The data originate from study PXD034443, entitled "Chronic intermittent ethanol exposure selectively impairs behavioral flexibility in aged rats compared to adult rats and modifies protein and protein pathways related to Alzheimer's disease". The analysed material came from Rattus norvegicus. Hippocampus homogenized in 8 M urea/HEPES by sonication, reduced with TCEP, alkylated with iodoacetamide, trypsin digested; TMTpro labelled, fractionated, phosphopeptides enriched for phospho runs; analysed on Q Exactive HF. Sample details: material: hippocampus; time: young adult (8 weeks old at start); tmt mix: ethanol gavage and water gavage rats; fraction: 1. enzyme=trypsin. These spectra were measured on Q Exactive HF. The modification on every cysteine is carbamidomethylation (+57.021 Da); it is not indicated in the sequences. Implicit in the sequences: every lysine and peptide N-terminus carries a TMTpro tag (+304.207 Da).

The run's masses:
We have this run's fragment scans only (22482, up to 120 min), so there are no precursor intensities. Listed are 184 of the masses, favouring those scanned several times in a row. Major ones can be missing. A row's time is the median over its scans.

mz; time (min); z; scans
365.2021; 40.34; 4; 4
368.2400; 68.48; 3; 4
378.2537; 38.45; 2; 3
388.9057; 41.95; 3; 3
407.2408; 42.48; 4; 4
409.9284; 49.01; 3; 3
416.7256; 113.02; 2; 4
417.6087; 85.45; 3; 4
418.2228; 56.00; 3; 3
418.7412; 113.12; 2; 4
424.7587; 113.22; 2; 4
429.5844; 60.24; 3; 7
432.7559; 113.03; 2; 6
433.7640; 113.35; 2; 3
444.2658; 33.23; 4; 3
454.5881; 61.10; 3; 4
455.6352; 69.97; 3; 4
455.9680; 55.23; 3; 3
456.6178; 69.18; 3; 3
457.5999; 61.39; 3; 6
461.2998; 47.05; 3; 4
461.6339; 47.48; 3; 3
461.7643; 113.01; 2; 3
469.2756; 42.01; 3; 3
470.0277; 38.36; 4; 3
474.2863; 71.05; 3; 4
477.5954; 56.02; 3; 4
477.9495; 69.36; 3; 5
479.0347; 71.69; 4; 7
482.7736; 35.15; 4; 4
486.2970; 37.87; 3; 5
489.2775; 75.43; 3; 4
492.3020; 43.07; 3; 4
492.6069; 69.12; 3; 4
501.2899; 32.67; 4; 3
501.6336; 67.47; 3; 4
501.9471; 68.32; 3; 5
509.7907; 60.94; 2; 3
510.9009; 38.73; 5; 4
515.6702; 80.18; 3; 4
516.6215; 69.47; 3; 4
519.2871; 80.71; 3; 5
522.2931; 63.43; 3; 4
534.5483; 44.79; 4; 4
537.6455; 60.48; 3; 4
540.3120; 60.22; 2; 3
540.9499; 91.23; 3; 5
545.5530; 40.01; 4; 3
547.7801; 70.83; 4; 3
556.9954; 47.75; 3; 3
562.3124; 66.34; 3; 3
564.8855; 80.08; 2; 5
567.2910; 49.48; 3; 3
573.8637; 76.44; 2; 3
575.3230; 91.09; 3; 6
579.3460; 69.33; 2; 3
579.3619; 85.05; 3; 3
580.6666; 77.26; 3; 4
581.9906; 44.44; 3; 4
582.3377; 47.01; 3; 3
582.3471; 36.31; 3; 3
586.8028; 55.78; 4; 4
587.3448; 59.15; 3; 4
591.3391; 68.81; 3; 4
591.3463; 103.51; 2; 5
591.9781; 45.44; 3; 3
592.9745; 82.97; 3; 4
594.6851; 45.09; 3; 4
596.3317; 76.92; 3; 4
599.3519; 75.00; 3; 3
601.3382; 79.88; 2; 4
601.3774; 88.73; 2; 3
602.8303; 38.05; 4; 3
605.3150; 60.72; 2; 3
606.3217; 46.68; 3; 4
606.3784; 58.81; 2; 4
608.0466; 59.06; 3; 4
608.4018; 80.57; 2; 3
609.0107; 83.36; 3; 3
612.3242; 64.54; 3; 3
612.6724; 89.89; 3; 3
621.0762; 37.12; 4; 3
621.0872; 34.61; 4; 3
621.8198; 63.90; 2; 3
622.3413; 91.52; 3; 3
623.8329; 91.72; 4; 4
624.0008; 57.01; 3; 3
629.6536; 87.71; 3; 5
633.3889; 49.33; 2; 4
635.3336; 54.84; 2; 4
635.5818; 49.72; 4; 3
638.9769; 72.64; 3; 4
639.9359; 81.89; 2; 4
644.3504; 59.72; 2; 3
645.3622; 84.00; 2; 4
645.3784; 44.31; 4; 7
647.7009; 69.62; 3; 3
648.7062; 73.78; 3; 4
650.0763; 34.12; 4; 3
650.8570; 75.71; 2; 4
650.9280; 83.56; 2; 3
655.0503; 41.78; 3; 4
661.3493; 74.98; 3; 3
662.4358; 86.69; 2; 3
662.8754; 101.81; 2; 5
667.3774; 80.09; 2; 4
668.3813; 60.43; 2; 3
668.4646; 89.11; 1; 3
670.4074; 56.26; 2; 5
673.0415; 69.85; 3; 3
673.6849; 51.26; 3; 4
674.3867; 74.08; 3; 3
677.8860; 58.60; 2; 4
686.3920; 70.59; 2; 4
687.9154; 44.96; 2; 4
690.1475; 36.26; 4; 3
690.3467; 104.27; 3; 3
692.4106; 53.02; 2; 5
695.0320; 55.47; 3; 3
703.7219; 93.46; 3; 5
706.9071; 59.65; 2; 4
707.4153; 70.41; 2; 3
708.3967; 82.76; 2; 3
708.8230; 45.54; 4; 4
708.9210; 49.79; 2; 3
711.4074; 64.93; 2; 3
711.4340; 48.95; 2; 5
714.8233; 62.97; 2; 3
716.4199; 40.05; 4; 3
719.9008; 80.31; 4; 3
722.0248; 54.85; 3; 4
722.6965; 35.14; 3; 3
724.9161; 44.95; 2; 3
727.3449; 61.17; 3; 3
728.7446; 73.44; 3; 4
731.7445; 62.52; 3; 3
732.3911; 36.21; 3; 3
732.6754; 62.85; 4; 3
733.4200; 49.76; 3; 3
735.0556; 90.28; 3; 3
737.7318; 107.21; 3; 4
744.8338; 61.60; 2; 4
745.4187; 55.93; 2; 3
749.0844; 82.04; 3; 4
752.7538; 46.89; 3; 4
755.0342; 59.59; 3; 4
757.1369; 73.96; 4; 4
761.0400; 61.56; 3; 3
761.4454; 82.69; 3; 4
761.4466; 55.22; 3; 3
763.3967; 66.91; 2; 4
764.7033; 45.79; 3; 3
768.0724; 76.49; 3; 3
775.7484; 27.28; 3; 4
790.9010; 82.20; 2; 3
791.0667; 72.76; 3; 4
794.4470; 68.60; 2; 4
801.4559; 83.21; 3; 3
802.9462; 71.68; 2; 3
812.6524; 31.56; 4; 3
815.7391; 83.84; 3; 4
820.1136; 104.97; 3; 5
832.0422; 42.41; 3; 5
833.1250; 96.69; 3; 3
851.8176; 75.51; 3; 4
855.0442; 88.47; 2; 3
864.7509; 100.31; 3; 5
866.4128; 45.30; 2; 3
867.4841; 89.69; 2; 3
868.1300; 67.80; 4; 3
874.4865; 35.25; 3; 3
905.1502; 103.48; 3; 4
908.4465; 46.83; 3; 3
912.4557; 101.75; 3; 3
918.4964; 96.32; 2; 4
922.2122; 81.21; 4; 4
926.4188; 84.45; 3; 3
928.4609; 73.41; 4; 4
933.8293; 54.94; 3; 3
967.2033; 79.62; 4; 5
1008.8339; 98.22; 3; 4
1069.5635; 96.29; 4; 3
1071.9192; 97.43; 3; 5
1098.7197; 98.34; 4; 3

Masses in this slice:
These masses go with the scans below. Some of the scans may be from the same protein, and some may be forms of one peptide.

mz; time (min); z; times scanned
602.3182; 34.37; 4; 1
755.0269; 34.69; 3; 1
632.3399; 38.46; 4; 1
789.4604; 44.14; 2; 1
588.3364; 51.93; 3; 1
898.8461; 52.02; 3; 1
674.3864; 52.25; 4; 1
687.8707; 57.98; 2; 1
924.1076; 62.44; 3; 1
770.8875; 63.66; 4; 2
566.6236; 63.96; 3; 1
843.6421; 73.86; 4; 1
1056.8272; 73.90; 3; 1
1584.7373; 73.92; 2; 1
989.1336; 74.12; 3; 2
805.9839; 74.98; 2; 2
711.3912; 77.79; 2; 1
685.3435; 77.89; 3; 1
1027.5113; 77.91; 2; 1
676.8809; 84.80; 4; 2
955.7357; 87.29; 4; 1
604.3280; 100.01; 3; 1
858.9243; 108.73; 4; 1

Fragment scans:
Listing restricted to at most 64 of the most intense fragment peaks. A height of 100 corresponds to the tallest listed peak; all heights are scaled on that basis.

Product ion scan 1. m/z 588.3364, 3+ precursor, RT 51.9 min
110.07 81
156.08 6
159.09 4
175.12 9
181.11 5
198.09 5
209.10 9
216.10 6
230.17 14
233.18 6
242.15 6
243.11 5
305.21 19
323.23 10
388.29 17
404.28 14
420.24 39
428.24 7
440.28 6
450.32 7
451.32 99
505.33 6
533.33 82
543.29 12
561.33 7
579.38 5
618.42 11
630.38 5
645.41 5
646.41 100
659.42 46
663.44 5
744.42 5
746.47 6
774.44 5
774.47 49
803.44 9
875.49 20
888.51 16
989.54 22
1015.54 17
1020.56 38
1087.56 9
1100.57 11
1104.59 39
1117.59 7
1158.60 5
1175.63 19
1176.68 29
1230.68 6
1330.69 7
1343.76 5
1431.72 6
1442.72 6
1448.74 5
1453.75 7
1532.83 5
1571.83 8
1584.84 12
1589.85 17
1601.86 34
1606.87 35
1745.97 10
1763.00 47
Sequence: DLLQNTDAHK
Certainty: near certain, 99%
Interpreted peaks:
imm(H): 110.07
internal AH-CO: 181.11
internal NT-H2O: 198.09
internal AH: 209.10
internal NT: 216.10
internal LQ: 242.15
internal QN: 243.11
tag ion: 305.21
b1: 420.24
y1: 451.32
a2: 505.33
b2: 533.33
a3: 618.42
b3: 646.41
y3: 659.42
a4: 746.47
y4: 774.44
b4: 774.47
y5: 875.49
b5: 888.51
y6: 989.54
b7-NH3: 1087.56
y7-NH3: 1100.57
b7: 1104.59
y7: 1117.59
b8-NH3: 1158.60
b8: 1175.63
y8: 1230.68
y9: 1343.76
prec: 1763.00

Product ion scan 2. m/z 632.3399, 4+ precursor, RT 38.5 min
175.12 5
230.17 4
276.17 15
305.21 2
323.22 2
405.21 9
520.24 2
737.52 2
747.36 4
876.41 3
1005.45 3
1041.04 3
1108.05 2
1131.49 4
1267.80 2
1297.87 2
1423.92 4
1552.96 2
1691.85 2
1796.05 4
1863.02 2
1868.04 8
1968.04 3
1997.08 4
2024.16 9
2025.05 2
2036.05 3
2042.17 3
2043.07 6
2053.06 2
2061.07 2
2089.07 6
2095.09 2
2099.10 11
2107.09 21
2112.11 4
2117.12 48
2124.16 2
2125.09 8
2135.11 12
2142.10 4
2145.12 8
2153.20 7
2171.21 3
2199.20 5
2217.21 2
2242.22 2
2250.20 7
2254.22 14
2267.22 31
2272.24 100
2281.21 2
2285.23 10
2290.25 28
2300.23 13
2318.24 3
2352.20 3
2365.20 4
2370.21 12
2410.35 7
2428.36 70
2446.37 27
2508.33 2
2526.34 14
Sequence: KQKGS[Phospho]EENLDETR
Certainty: near certain, 99%
Interpreted peaks:
y1: 175.12
y2: 276.17
tag ion: 305.21
y3: 405.21
y4: 520.24
b1: 737.52
y6: 747.36
y7: 876.41
y8: 1005.45
y10-H3PO4: 1131.49
b3: 1297.87
b5-H3PO4: 1423.92
b6-H3PO4: 1552.96
y12-H3PO4: 1691.85
b8-H3PO4: 1796.05
b10-H3PO4: 2024.16
b11-H3PO4: 2153.20
prec: 2526.34

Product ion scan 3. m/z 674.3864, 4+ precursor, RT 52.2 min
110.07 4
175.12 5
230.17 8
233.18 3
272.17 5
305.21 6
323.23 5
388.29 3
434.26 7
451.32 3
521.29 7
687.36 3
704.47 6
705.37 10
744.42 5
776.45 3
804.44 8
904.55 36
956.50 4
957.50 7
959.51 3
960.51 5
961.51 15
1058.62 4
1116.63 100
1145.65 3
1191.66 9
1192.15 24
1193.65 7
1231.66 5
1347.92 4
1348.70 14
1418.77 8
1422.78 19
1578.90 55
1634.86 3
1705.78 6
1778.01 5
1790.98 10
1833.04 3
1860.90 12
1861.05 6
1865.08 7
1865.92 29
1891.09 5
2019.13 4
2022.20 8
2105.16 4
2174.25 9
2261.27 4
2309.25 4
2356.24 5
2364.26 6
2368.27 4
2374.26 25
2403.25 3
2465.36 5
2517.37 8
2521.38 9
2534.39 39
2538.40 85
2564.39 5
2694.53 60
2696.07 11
Sequence: ESPSVLNKDPDAEKPR
Certainty: near certain, 99%
Interpreted peaks:
y1: 175.12
y2: 272.17
tag ion: 305.21
b1: 434.26
b2: 521.29
b4-H2O: 687.36
y3: 704.47
b4: 705.37
a5: 776.45
b5: 804.44
y5: 904.55
y7: 1116.63
y8: 1231.66
b9: 1578.90
y10: 1778.01
b11: 1790.98
y11: 1891.09
y14: 2174.25
y15: 2261.27
prec: 2694.53

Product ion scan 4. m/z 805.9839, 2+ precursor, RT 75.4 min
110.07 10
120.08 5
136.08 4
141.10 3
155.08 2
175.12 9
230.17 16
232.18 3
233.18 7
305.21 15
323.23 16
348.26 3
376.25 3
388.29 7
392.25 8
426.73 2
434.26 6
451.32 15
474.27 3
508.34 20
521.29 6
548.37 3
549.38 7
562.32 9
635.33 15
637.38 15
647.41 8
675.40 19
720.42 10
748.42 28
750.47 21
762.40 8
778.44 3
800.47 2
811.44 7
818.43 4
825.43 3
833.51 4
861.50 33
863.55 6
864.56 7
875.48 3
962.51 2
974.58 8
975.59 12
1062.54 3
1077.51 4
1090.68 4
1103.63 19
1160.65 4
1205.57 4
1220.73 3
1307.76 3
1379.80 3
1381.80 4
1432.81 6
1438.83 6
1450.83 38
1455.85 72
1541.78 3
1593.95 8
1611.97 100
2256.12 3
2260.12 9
Sequence: SENLLLEGK
Certainty: near certain, 99%
Interpreted peaks:
tag ion: 305.21
b1: 392.25
y1: 451.32
y2: 508.34
b2: 521.29
b3: 635.33
y3: 637.38
a4: 720.42
b4: 748.42
y4: 750.47
a5: 833.51
b5: 861.50
y5: 863.55
b6: 974.58
y7: 1090.68
b7: 1103.63
b8: 1160.65

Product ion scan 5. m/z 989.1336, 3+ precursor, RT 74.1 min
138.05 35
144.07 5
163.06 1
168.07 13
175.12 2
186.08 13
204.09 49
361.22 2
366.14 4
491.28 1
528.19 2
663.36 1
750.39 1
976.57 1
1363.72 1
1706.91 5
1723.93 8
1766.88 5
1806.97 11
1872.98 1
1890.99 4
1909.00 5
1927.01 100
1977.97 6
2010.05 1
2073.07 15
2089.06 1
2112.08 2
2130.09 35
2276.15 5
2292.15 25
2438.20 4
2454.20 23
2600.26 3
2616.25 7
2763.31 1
Sequence: GETASLLCN[Glycan:HexNAc3Hex3Fuc1]ISVR
Certainty: very likely, 90%
Interpreted peaks:
HexNAc fragment oxonium: 138.05
HexNAc fragment oxonium: 144.07
HexNAc-2H2O oxonium: 168.07
y1: 175.12
HexNAc-H2O oxonium: 186.08
HexNAc oxonium: 204.09
y3: 361.22
HexHexNAc oxonium: 366.14
b2: 491.28
Hex2HexNAc oxonium: 528.19
b4: 663.36
b5: 750.39
b7: 976.57
b10: 1363.72
Y0: 1723.93
Y1: 1927.01
Y1+Fuc: 2073.07
Y2: 2130.09
Y2+Fuc: 2276.15
Y3: 2292.15
Y4: 2454.20
Y5: 2616.25

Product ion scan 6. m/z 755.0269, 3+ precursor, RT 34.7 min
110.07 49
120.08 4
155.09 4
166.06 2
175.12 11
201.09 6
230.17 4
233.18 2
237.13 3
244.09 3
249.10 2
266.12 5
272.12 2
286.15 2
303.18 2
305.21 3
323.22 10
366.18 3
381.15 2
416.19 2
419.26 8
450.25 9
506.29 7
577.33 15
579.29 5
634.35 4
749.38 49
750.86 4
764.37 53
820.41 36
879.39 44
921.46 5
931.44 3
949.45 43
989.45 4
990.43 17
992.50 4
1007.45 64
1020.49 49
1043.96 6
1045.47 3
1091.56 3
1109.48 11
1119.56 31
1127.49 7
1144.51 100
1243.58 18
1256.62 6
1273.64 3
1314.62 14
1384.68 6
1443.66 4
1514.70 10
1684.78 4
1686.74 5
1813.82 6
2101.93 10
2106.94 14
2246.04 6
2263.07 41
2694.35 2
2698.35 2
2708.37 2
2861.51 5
Sequence: NSAGDAEAVHQDGQEFQR
Certainty: near certain, 99%
Interpreted peaks:
imm(H): 110.07
imm(F): 120.08
y1: 175.12
internal AE: 201.09
internal VH: 237.13
internal QD: 244.09
internal HQ: 266.12
internal AEA: 272.12
y2-NH3: 286.15
y2: 303.18
tag ion: 305.21
internal HQD: 381.15
b1: 419.26
y3: 450.25
b2: 506.29
b3: 577.33
y4: 579.29
b4: 634.35
b5: 749.38
y6: 764.37
b6: 820.41
y7: 879.39
a7: 921.46
b7-H2O: 931.44
b7: 949.45
y8-H2O: 989.45
y8-NH3: 990.43
a8: 992.50
y8: 1007.45
b8: 1020.49
a9: 1091.56
b9: 1119.56
y9-NH3: 1127.49
y9: 1144.51
y10: 1243.58
b10: 1256.62
y11: 1314.62
b11: 1384.68
y12: 1443.66
y13: 1514.70
b14: 1684.78
y15: 1686.74
b15: 1813.82
prec: 2263.07

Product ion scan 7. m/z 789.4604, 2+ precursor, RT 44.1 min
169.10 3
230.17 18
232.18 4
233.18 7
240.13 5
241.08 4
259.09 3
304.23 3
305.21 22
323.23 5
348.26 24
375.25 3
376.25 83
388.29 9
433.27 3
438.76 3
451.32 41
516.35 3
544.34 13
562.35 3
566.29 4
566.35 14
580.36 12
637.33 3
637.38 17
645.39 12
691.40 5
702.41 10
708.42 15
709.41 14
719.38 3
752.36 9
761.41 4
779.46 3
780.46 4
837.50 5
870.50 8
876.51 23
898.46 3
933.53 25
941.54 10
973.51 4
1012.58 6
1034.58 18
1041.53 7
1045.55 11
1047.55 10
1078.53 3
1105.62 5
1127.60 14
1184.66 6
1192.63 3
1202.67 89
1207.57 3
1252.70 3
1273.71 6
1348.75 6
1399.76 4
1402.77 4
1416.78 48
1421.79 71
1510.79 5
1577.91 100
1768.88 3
Sequence: APATGPAAADK
Certainty: near certain, 99%
Interpreted peaks:
internal PA: 169.10
internal PAA: 240.13
tag ion: 305.21
a1: 348.26
b1: 376.25
y6^2+: 438.76
y1: 451.32
a3: 516.35
b3: 544.34
y2: 566.35
y3: 637.38
b4: 645.39
y4-NH3: 691.40
b5: 702.41
y4: 708.42
y5: 779.46
prec-H2O^2+: 780.46
b7: 870.50
y6: 876.51
y7: 933.53
b8: 941.54
b9: 1012.58
y8: 1034.58
y9: 1105.62
b10: 1127.60
y10-H2O: 1184.66
y10: 1202.67
prec: 1577.91

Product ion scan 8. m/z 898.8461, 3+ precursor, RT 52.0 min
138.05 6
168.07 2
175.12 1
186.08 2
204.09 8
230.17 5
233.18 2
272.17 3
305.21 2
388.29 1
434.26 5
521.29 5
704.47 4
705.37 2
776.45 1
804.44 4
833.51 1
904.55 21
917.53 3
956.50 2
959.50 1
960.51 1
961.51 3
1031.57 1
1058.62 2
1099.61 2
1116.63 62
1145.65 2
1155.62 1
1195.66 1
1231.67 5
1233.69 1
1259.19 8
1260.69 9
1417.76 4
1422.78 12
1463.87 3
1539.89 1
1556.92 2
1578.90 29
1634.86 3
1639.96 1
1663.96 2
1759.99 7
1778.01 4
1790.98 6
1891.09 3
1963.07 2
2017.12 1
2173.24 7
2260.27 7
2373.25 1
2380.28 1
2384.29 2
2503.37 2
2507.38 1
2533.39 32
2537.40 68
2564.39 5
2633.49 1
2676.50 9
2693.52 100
Same neutral mass as scan 3, in a different charge state and at about the same time. Recurring here: scan 3's y1, y2, y3, y5, y7, y8, y10 and y11.
Sequence: ESPSVLNKDPDAEKPR
Certainty: near certain, 99%
Interpreted peaks:
y1: 175.12
y2: 272.17
tag ion: 305.21
b1: 434.26
b2: 521.29
y3: 704.47
b4: 705.37
a5: 776.45
b5: 804.44
y4: 833.51
y5: 904.55
b6: 917.53
b7: 1031.57
y7-NH3: 1099.61
y7: 1116.63
y8: 1231.67
b8: 1463.87
b9: 1578.90
y9: 1663.96
y10-H2O: 1759.99
y10: 1778.01
b11: 1790.98
y11: 1891.09
b15-NH3: 2503.37

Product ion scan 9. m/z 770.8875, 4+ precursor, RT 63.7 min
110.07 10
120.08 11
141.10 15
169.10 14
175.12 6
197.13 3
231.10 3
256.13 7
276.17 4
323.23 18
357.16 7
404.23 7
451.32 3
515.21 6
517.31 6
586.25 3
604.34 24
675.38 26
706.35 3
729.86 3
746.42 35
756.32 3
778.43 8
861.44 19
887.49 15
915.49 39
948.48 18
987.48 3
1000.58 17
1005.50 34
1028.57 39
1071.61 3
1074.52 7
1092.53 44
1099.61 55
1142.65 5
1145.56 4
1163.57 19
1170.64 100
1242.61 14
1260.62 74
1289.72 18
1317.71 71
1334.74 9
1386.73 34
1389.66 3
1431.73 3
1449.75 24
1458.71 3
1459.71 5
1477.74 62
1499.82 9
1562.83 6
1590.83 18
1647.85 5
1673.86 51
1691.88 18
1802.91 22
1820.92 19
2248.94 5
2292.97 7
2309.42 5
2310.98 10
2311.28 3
Sequence: LSSGEHIAAFCLTEPASGSDAASIQTR
Certainty: near certain, 99%
Interpreted peaks:
imm(H): 110.07
imm(F): 120.08
internal PA-CO: 141.10
internal PA: 169.10
y1: 175.12
internal TE: 231.10
internal PAS: 256.13
y2: 276.17
y3: 404.23
internal PASGSD: 515.21
y4: 517.31
y5: 604.34
y6: 675.38
y7: 746.42
b5: 778.43
y8: 861.44
a6: 887.49
b6: 915.49
y9: 948.48
y10-H2O: 987.48
a7: 1000.58
y10: 1005.50
b7: 1028.57
a8: 1071.61
y11-H2O: 1074.52
y11: 1092.53
b8: 1099.61
a9: 1142.65
y12-H2O: 1145.56
y12: 1163.57
b9: 1170.64
y13-H2O: 1242.61
y13: 1260.62
a10: 1289.72
b10: 1317.71
y14: 1389.66
a11: 1449.75
b11: 1477.74
a12: 1562.83
b12: 1590.83
b13-H2O: 1673.86
b13: 1691.88
b14-H2O: 1802.91
b14: 1820.92

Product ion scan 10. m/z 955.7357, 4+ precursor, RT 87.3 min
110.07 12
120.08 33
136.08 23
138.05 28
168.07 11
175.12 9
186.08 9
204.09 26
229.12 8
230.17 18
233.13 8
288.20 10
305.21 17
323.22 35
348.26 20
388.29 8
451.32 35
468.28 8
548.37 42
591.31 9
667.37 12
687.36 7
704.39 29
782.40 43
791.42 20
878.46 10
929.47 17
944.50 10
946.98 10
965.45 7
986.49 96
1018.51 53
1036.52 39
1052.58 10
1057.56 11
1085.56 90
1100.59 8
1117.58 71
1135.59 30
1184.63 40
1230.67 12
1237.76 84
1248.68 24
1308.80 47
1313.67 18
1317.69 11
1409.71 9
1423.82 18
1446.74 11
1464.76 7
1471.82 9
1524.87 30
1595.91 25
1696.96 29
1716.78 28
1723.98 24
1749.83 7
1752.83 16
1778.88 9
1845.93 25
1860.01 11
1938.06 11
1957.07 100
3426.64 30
Sequence: YAQDFGVVEENCFPYTATDAPCKPK
Certainty: near certain, 99%
Interpreted peaks:
imm(F): 120.08
imm(Y): 136.08
internal VE: 229.12
tag ion: 305.21
y1: 451.32
b1: 468.28
y2: 548.37
b3: 667.37
b4: 782.40
b5: 929.47
b6: 986.49
y13^2+: 1052.58
a7: 1057.56
b7: 1085.56
b8: 1184.63
y5: 1237.76
y6: 1308.80
b9: 1313.67
y7: 1423.82
y8: 1524.87
y9: 1595.91
y10: 1696.96
b12: 1716.78
y11: 1860.01
y12: 1957.07

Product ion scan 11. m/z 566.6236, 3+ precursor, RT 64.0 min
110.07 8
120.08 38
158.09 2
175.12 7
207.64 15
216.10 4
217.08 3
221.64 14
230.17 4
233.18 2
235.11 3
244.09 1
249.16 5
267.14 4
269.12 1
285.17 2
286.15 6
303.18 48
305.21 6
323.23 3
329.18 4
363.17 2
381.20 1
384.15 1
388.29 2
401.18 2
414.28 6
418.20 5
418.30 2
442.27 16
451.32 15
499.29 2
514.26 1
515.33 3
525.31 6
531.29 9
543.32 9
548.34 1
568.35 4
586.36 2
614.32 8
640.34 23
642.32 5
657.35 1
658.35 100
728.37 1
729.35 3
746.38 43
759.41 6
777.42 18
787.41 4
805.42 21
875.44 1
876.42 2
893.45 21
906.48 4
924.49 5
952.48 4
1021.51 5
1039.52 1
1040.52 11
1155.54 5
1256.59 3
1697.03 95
Sequence: HTDFFSQLDQR
Certainty: near certain, 99%
Interpreted peaks:
imm(H): 110.07
imm(F): 120.08
y1-NH3: 158.09
y1: 175.12
internal SQ: 216.10
internal TD: 217.08
b1^2+: 221.64
internal FS: 235.11
internal DQ: 244.09
y2-H2O: 285.17
y2-NH3: 286.15
y2: 303.18
tag ion: 305.21
internal FSQ: 363.17
y3-NH3: 401.18
a1: 414.28
y3: 418.20
b1: 442.27
y4-NH3: 514.26
a2: 515.33
b2-H2O: 525.31
y4: 531.29
b2: 543.32
b3-H2O: 640.34
y5-NH3: 642.32
b3: 658.35
y6-H2O: 728.37
y6-NH3: 729.35
y6: 746.38
a4: 777.42
b4-H2O: 787.41
b4: 805.42
y7-H2O: 875.44
y7-NH3: 876.42
y7: 893.45
a5: 924.49
b5: 952.48
b6-H2O: 1021.51
b6: 1039.52
y8: 1040.52
y9: 1155.54
y10: 1256.59

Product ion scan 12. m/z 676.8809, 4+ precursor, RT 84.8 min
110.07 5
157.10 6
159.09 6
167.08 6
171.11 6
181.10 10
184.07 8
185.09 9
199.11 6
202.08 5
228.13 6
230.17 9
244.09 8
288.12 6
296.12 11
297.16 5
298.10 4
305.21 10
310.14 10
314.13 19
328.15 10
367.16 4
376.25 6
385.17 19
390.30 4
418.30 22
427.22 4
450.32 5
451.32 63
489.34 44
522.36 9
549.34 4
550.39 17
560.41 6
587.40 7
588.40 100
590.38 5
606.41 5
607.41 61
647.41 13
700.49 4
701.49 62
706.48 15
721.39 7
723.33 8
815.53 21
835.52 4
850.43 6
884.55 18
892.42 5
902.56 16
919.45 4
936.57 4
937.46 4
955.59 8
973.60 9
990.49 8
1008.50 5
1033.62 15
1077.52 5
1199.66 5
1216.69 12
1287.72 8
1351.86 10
Sequence: IAVINSAQDAPSEAPTEVGVK
Certainty: near certain, 99%
Interpreted peaks:
internal VG: 157.10
internal PS-H2O: 167.08
internal AV: 171.11
internal PT-H2O: 181.10
internal NS-H2O: 184.07
internal PS: 185.09
internal PT: 199.11
internal NS: 202.08
internal IN: 228.13
internal QD: 244.09
internal SEA: 288.12
tag ion: 305.21
internal PTE-H2O: 310.14
internal PTE: 328.15
internal APSE: 385.17
a1: 390.30
b1: 418.30
internal PTEV: 427.22
y1: 451.32
b2: 489.34
y2: 550.39
a3: 560.41
b3: 588.40
y3-NH3: 590.38
y3: 607.41
b4: 701.49
y4: 706.48
b5: 815.53
y5: 835.52
b6-H2O: 884.55
b6: 902.56
y6: 936.57
b7-H2O: 955.59
b7: 973.60
y7: 1033.62
b9-NH3: 1199.66
b9: 1216.69
b10: 1287.72

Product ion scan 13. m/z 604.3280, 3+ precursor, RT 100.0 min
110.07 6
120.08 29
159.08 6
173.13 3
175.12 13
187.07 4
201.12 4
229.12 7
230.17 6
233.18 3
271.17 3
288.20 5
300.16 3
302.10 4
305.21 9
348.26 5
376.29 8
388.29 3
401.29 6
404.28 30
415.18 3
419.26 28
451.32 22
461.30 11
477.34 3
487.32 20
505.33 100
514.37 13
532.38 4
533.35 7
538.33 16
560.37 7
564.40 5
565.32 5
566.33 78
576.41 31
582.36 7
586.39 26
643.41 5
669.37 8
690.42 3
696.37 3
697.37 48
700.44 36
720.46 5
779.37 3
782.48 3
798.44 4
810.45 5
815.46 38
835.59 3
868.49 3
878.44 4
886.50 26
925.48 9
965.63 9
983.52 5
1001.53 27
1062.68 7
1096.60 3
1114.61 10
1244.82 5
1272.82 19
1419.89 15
Sequence: NFMLDAN[Deamidated]GELLIR
Certainty: near certain, 99%
Interpreted peaks:
imm(F): 120.08
internal DA-CO: 159.08
y1: 175.12
internal DA: 187.07
internal LD-CO: 201.12
internal LD: 229.12
y2-NH3: 271.17
y2: 288.20
internal LDA: 300.16
internal DAN[Deamidated]: 302.10
tag ion: 305.21
y3: 401.29
internal LDAN[Deamidated]: 415.18
b1: 419.26
y4: 514.37
a2: 538.33
b2: 566.33
y5: 643.41
a3: 669.37
b3: 697.37
y6: 700.44
y7-NH3: 798.44
b4: 810.45
y7: 815.46
y8-H2O: 868.49
y8: 886.50
b5: 925.48
y9-H2O: 983.52
y9: 1001.53
y10-H2O: 1096.60
y10: 1114.61

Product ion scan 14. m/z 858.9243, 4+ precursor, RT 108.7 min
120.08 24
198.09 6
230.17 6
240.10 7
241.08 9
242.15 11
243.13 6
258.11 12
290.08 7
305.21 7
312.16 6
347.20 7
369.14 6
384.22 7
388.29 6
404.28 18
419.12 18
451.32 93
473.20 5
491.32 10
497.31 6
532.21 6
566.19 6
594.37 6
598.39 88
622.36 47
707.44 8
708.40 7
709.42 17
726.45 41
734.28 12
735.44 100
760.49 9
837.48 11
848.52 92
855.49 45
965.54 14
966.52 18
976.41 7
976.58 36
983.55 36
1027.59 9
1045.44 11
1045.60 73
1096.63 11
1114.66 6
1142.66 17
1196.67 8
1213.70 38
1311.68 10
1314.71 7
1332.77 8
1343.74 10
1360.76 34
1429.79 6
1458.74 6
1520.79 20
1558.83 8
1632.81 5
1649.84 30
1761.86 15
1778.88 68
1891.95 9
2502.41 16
Sequence: VSMILQS[Phospho]PAFCEELESMIQEQFK
Certainty: near certain, 99%
Interpreted peaks:
imm(F): 120.08
internal QE-H2O: 240.10
internal LQ: 242.15
internal EL: 243.13
internal QE: 258.11
internal CE: 290.08
tag ion: 305.21
b1: 404.28
internal CEE: 419.12
y1: 451.32
b2: 491.32
internal CEEL: 532.21
internal FCEE: 566.19
a3: 594.37
y2: 598.39
b3: 622.36
a4: 707.44
y3-NH3: 709.42
y3: 726.45
internal PAFCEE: 734.28
b4: 735.44
y4-H2O: 837.48
b5: 848.52
y4: 855.49
y5-H2O: 965.54
y5-NH3: 966.52
b6: 976.58
y5: 983.55
b7-H3PO4: 1045.60
y6: 1096.63
b8-H3PO4: 1142.66
b9-H3PO4: 1213.70
b9: 1311.68
y8: 1314.71
b10-H3PO4: 1360.76
b10: 1458.74
b11-H3PO4: 1520.79
b12-H3PO4: 1649.84
b13-H3PO4: 1778.88
b14-H3PO4: 1891.95

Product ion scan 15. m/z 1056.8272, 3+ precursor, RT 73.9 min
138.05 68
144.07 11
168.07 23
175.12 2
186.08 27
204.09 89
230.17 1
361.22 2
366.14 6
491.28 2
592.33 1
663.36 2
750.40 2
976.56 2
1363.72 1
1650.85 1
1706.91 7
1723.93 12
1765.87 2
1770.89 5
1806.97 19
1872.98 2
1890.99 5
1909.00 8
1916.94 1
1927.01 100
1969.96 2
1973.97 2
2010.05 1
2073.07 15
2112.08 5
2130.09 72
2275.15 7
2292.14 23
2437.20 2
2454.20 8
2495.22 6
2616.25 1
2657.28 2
Sequence: GETASLLCN[Glycan:HexNAc4Hex3Fuc1]ISVR
Certainty: very likely, 90%
Interpreted peaks:
HexNAc fragment oxonium: 138.05
HexNAc fragment oxonium: 144.07
HexNAc-2H2O oxonium: 168.07
y1: 175.12
HexNAc-H2O oxonium: 186.08
HexNAc oxonium: 204.09
y3: 361.22
HexHexNAc oxonium: 366.14
b2: 491.28
b3: 592.33
b4: 663.36
b5: 750.40
b7: 976.56
b10: 1363.72
Y0: 1723.93
Y1: 1927.01
Y1+Fuc: 2073.07
Y2: 2130.09
Y3: 2292.14
Y4: 2454.20
Y5: 2616.25

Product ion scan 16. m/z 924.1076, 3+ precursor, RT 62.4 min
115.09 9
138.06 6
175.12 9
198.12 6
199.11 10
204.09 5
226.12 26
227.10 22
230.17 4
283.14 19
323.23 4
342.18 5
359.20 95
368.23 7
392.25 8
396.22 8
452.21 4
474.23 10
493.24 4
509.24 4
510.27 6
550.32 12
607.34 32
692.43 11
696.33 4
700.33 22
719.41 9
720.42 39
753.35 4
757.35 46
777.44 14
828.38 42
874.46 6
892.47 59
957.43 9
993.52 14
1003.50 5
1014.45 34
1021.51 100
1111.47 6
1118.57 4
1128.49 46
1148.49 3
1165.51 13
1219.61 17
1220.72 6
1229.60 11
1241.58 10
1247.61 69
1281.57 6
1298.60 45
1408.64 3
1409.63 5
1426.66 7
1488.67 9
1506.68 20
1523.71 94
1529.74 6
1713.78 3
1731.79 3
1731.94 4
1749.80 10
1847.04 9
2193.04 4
Sequence: SGTGIGDEPEPQGLNGEAGPEDPSR
Certainty: near certain, 99%
Interpreted peaks:
y1: 175.12
internal PQ-CO: 198.12
internal EP-CO: 199.11
internal PQ: 226.12
internal EP: 227.10
internal PQG: 283.14
y3-NH3: 342.18
y3: 359.20
b1: 392.25
internal PQGL: 396.22
internal PEPQ: 452.21
y4: 474.23
internal PEPQG: 509.24
internal PQGLN: 510.27
b3: 550.32
b4: 607.34
a5: 692.43
y6: 700.33
b5: 720.42
y15-H2O^2+: 753.35
y7: 757.35
b6: 777.44
y8: 828.38
b7-H2O: 874.46
b7: 892.47
y9: 957.43
a8: 993.52
b8-H2O: 1003.50
y10: 1014.45
b8: 1021.51
y11-NH3: 1111.47
b9: 1118.57
y11: 1128.49
a10: 1219.61
b10-H2O: 1229.60
y12: 1241.58
b10: 1247.61
y13-NH3: 1281.57
y13: 1298.60
y14-H2O: 1408.64
y14-NH3: 1409.63
y14: 1426.66
y15-NH3: 1506.68
y15: 1523.71
b13: 1529.74
y17-H2O: 1731.79
y17: 1749.80

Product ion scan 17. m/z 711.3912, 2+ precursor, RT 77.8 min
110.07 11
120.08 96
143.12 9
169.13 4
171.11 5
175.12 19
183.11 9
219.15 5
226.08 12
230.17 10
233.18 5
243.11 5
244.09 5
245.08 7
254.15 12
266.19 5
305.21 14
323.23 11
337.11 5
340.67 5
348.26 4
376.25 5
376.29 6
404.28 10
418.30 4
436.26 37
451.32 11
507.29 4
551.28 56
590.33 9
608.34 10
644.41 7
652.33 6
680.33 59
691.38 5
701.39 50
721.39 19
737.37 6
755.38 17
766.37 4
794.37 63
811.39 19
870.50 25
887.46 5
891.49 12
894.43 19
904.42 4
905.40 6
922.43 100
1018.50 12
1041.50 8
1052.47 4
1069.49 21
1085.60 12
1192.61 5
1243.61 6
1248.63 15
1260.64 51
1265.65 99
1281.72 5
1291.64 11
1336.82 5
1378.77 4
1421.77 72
Sequence: VMADLGLNER
Certainty: very likely, 90%
Interpreted peaks:
y1: 175.12
tag ion: 305.21
a1: 376.29
b1: 404.28
y6: 701.39
b4: 721.39
y8: 887.46
b6: 891.49
y9: 1018.50
prec: 1421.77

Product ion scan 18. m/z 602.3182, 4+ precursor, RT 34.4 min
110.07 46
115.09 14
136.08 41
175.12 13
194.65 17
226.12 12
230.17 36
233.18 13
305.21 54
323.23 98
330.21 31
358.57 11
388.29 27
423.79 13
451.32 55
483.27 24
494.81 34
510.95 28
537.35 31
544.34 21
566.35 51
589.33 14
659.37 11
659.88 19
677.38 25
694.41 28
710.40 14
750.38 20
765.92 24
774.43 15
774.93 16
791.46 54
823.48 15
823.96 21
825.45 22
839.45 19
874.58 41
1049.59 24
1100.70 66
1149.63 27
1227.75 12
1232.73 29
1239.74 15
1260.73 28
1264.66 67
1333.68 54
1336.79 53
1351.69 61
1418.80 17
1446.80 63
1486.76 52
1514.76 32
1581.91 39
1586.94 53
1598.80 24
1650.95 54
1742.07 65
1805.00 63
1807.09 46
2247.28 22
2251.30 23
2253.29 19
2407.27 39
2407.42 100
Sequence: KHCDDSYTPQDK
Certainty: near certain, 99%
Interpreted peaks:
imm(H): 110.07
imm(Y): 136.08
tag ion: 305.21
y1: 451.32
y2: 566.35
y3-NH3: 677.38
y3: 694.41
y4-NH3: 774.43
y4: 791.46
b2: 874.58
b4: 1149.63
b5: 1264.66
b6-H2O: 1333.68
b6: 1351.69
a7: 1486.76
b7: 1514.76

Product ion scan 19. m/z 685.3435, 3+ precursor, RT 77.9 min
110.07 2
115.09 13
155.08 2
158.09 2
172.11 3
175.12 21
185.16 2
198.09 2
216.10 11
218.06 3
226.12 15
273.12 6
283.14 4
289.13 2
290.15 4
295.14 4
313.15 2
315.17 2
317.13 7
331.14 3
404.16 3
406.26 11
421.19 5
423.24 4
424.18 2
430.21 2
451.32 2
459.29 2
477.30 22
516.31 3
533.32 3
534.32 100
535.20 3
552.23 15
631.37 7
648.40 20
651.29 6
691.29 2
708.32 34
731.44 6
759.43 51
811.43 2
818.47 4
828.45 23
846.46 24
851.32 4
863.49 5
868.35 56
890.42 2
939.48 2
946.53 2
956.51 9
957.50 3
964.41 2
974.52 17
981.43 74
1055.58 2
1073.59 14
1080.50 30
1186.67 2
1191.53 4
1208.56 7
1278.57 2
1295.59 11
Sequence: TAGPQSQVLCGVMMDR
Certainty: near certain, 99%
Interpreted peaks:
internal GP: 155.08
y1-NH3: 158.09
y1: 175.12
internal QS-H2O: 198.09
internal QS: 216.10
internal CG: 218.06
internal PQ: 226.12
y2-NH3: 273.12
internal GPQ: 283.14
y2: 290.15
internal PQS-H2O: 295.14
internal PQS: 313.15
internal SQV: 315.17
internal CGV: 317.13
internal LCG: 331.14
y3-NH3: 404.16
b1: 406.26
y3: 421.19
internal VLCG: 430.21
b2-H2O: 459.29
b2: 477.30
b3-H2O: 516.31
b3: 534.32
y4-NH3: 535.20
y4: 552.23
b4: 631.37
y5: 651.29
y6-NH3: 691.29
y6: 708.32
a5: 731.44
b5: 759.43
a6: 818.47
b6-H2O: 828.45
b6: 846.46
y7-NH3: 851.32
y7: 868.35
a7: 946.53
b7-H2O: 956.51
b7-NH3: 957.50
y8-NH3: 964.41
b7: 974.52
y8: 981.43
b8-H2O: 1055.58
b8: 1073.59
y9: 1080.50
b9: 1186.67
y10-NH3: 1191.53
y10: 1208.56
y11-NH3: 1278.57
y11: 1295.59

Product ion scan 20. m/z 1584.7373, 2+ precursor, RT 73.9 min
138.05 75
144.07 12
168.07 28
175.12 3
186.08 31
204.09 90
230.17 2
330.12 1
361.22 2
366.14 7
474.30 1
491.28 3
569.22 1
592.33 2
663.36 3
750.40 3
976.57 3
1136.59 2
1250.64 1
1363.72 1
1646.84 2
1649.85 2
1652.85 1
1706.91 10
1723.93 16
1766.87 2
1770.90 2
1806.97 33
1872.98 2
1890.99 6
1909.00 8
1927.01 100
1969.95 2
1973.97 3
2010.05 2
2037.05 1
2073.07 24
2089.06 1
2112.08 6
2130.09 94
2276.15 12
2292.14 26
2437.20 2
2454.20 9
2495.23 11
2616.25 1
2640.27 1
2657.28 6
Sequence: GETASLLCN[Glycan:HexNAc4Hex3Fuc1]ISVR
Certainty: very likely, 90%
Interpreted peaks:
HexNAc fragment oxonium: 138.05
HexNAc fragment oxonium: 144.07
HexNAc-2H2O oxonium: 168.07
y1: 175.12
HexNAc-H2O oxonium: 186.08
HexNAc oxonium: 204.09
y3: 361.22
HexHexNAc oxonium: 366.14
y4: 474.30
b2: 491.28
b3: 592.33
b4: 663.36
b5: 750.40
b7: 976.57
b8: 1136.59
b9: 1250.64
b10: 1363.72
Y0: 1723.93
Y1: 1927.01
Y1+Fuc: 2073.07
Y2: 2130.09
Y2+Fuc: 2276.15
Y3: 2292.14
Y4: 2454.20
Y5: 2616.25

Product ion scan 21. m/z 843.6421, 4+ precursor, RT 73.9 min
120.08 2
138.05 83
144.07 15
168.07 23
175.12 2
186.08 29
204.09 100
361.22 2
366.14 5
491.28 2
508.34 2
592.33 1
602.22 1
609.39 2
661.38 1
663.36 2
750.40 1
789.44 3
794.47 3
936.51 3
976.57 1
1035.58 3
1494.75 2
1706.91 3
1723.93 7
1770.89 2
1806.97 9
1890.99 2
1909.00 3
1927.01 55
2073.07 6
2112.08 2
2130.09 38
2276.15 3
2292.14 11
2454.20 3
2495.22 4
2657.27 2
Sequence: GETASLLCN[Glycan:HexNAc5Hex3Fuc1]ISVR
Certainty: very likely, 90%
Interpreted peaks:
HexNAc fragment oxonium: 138.05
HexNAc fragment oxonium: 144.07
HexNAc-2H2O oxonium: 168.07
y1: 175.12
HexNAc-H2O oxonium: 186.08
HexNAc oxonium: 204.09
y3: 361.22
HexHexNAc oxonium: 366.14
b2: 491.28
b3: 592.33
b4: 663.36
b5: 750.40
b7: 976.57
Y0: 1723.93
Y1: 1927.01
Y1+Fuc: 2073.07
Y2: 2130.09
Y2+Fuc: 2276.15
Y3: 2292.14
Y4: 2454.20

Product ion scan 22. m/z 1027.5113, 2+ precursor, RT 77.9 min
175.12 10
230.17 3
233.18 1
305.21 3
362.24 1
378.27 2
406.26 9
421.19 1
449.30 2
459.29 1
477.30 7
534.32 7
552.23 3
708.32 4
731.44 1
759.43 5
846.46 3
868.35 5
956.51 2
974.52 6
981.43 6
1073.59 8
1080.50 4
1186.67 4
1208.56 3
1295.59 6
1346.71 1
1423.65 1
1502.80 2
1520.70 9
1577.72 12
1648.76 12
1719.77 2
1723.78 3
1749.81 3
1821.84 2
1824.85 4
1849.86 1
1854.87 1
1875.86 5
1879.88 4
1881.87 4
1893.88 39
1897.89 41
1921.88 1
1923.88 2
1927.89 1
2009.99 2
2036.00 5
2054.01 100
Same neutral mass as scan 19, at another charge and at about the same time. Recurring here: that scan's y3, y4, y6, y7, y8, y9, y10 and y11.
Sequence: TAGPQSQVLCGVMMDR
Certainty: near certain, 99%
Interpreted peaks:
y1: 175.12
tag ion: 305.21
a1: 378.27
b1: 406.26
y3: 421.19
a2: 449.30
b2-H2O: 459.29
b2: 477.30
b3: 534.32
y4: 552.23
y6: 708.32
a5: 731.44
b5: 759.43
b6: 846.46
y7: 868.35
b7-H2O: 956.51
b7: 974.52
y8: 981.43
b8: 1073.59
y9: 1080.50
b9: 1186.67
y10: 1208.56
y11: 1295.59
b10: 1346.71
y12: 1423.65
b12: 1502.80
y13: 1520.70
y14: 1577.72
y15: 1648.76
prec: 2054.01

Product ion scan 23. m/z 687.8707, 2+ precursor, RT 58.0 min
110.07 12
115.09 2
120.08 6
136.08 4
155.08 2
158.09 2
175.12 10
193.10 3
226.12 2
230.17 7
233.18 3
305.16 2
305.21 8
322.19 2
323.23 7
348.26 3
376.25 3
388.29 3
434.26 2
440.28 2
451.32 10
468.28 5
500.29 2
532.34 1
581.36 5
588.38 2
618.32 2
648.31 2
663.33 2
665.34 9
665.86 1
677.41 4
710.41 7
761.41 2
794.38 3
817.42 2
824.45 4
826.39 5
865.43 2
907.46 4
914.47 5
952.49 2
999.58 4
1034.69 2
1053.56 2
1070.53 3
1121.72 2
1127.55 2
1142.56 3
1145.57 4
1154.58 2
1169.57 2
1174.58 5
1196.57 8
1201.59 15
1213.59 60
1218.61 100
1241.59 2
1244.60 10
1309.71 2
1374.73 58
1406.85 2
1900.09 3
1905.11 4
Sequence: YLENQTFR
Certainty: near certain, 99%
Interpreted peaks:
imm(F): 120.08
imm(Y): 136.08
y1-NH3: 158.09
y1: 175.12
y2-NH3: 305.16
tag ion: 305.21
y2: 322.19
a1: 440.28
b1: 468.28
b2: 581.36
y5-NH3: 648.31
y5: 665.34
b3: 710.41
y6: 794.38
b4: 824.45
y7: 907.46
b6: 1053.56
prec: 1374.73

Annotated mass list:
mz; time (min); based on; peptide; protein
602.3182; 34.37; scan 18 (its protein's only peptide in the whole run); KHCDDSYTPQDK; Cpox (rests on one peptide)
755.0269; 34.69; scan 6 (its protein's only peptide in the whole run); NSAGDAEAVHQDGQEFQR; Pja2 (rests on one peptide)
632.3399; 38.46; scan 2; KQKGS[Phospho]EENLDETR; Add1
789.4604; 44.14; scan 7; APATGPAAADK; Hcn1
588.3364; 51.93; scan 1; DLLQNTDAHK; Syne1
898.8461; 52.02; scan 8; ESPSVLNKDPDAEKPR; Hcn1
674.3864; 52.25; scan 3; ESPSVLNKDPDAEKPR; Hcn1
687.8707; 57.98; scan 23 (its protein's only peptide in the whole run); YLENQTFR; Kinesin-like protein (A6I5I0) (rests on one peptide)
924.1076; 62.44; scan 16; SGTGIGDEPEPQGLNGEAGPEDPSR; Ppm1g
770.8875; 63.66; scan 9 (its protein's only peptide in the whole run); LSSGEHIAAFCLTEPASGSDAASIQTR; Acad9 (rests on one peptide)
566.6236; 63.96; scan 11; HTDFFSQLDQR; Syne1
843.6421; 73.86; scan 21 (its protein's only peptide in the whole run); GETASLLCN[Glycan:HexNAc5Hex3Fuc1]ISVR; Igsf8 (rests on one peptide)
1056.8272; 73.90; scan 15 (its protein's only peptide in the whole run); GETASLLCN[Glycan:HexNAc4Hex3Fuc1]ISVR; Igsf8 (rests on one peptide)
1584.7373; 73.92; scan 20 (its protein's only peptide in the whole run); GETASLLCN[Glycan:HexNAc4Hex3Fuc1]ISVR; Igsf8 (rests on one peptide)
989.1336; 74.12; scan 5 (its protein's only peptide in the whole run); GETASLLCN[Glycan:HexNAc3Hex3Fuc1]ISVR; Igsf8 (rests on one peptide)
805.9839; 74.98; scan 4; SENLLLEGK; Syne1
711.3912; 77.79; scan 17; VMADLGLNER; Syne1
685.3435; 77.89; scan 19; TAGPQSQVLCGVMMDR; Add1
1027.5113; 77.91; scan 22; TAGPQSQVLCGVMMDR; Add1
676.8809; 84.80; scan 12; IAVINSAQDAPSEAPTEVGVK; Cntn1
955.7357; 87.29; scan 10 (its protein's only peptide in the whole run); YAQDFGVVEENCFPYTATDAPCKPK; Ctsc (rests on one peptide)
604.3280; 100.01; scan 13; NFMLDAN[Deamidated]GELLIR; Cntn1
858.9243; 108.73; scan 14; VSMILQS[Phospho]PAFCEELESMIQEQFK; Add1

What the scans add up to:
- Scans 1, 4, 11 and 17: 4 peptides of Spectrin repeat containing nuclear envelope protein 1 (Syne1, A0ABK0LEP2). These scans cover residues 441-450, 953-963, 4399-4408 and 6150-6158 of its 8820 residues.
- Scans 2, 14, 19 and 22: 3 peptides of Alpha-adducin (Add1, Q63028). These scans cover residues 58-80, 516-531 and 582-594 of its 735 residues.
- Scans 3, 7 and 8: 2 peptides of Potassium/sodium hyperpolarization-activated cyclic nucleotide-gated channel 1 (Hcn1, Q9JKB0). These scans cover residues 25-35 and 882-897 of its 902 residues.
- Scans 12 and 13: 2 peptides of Contactin-1 (Cntn1, Q63198). These scans cover residues 561-573 and 800-820 of its 1021 residues.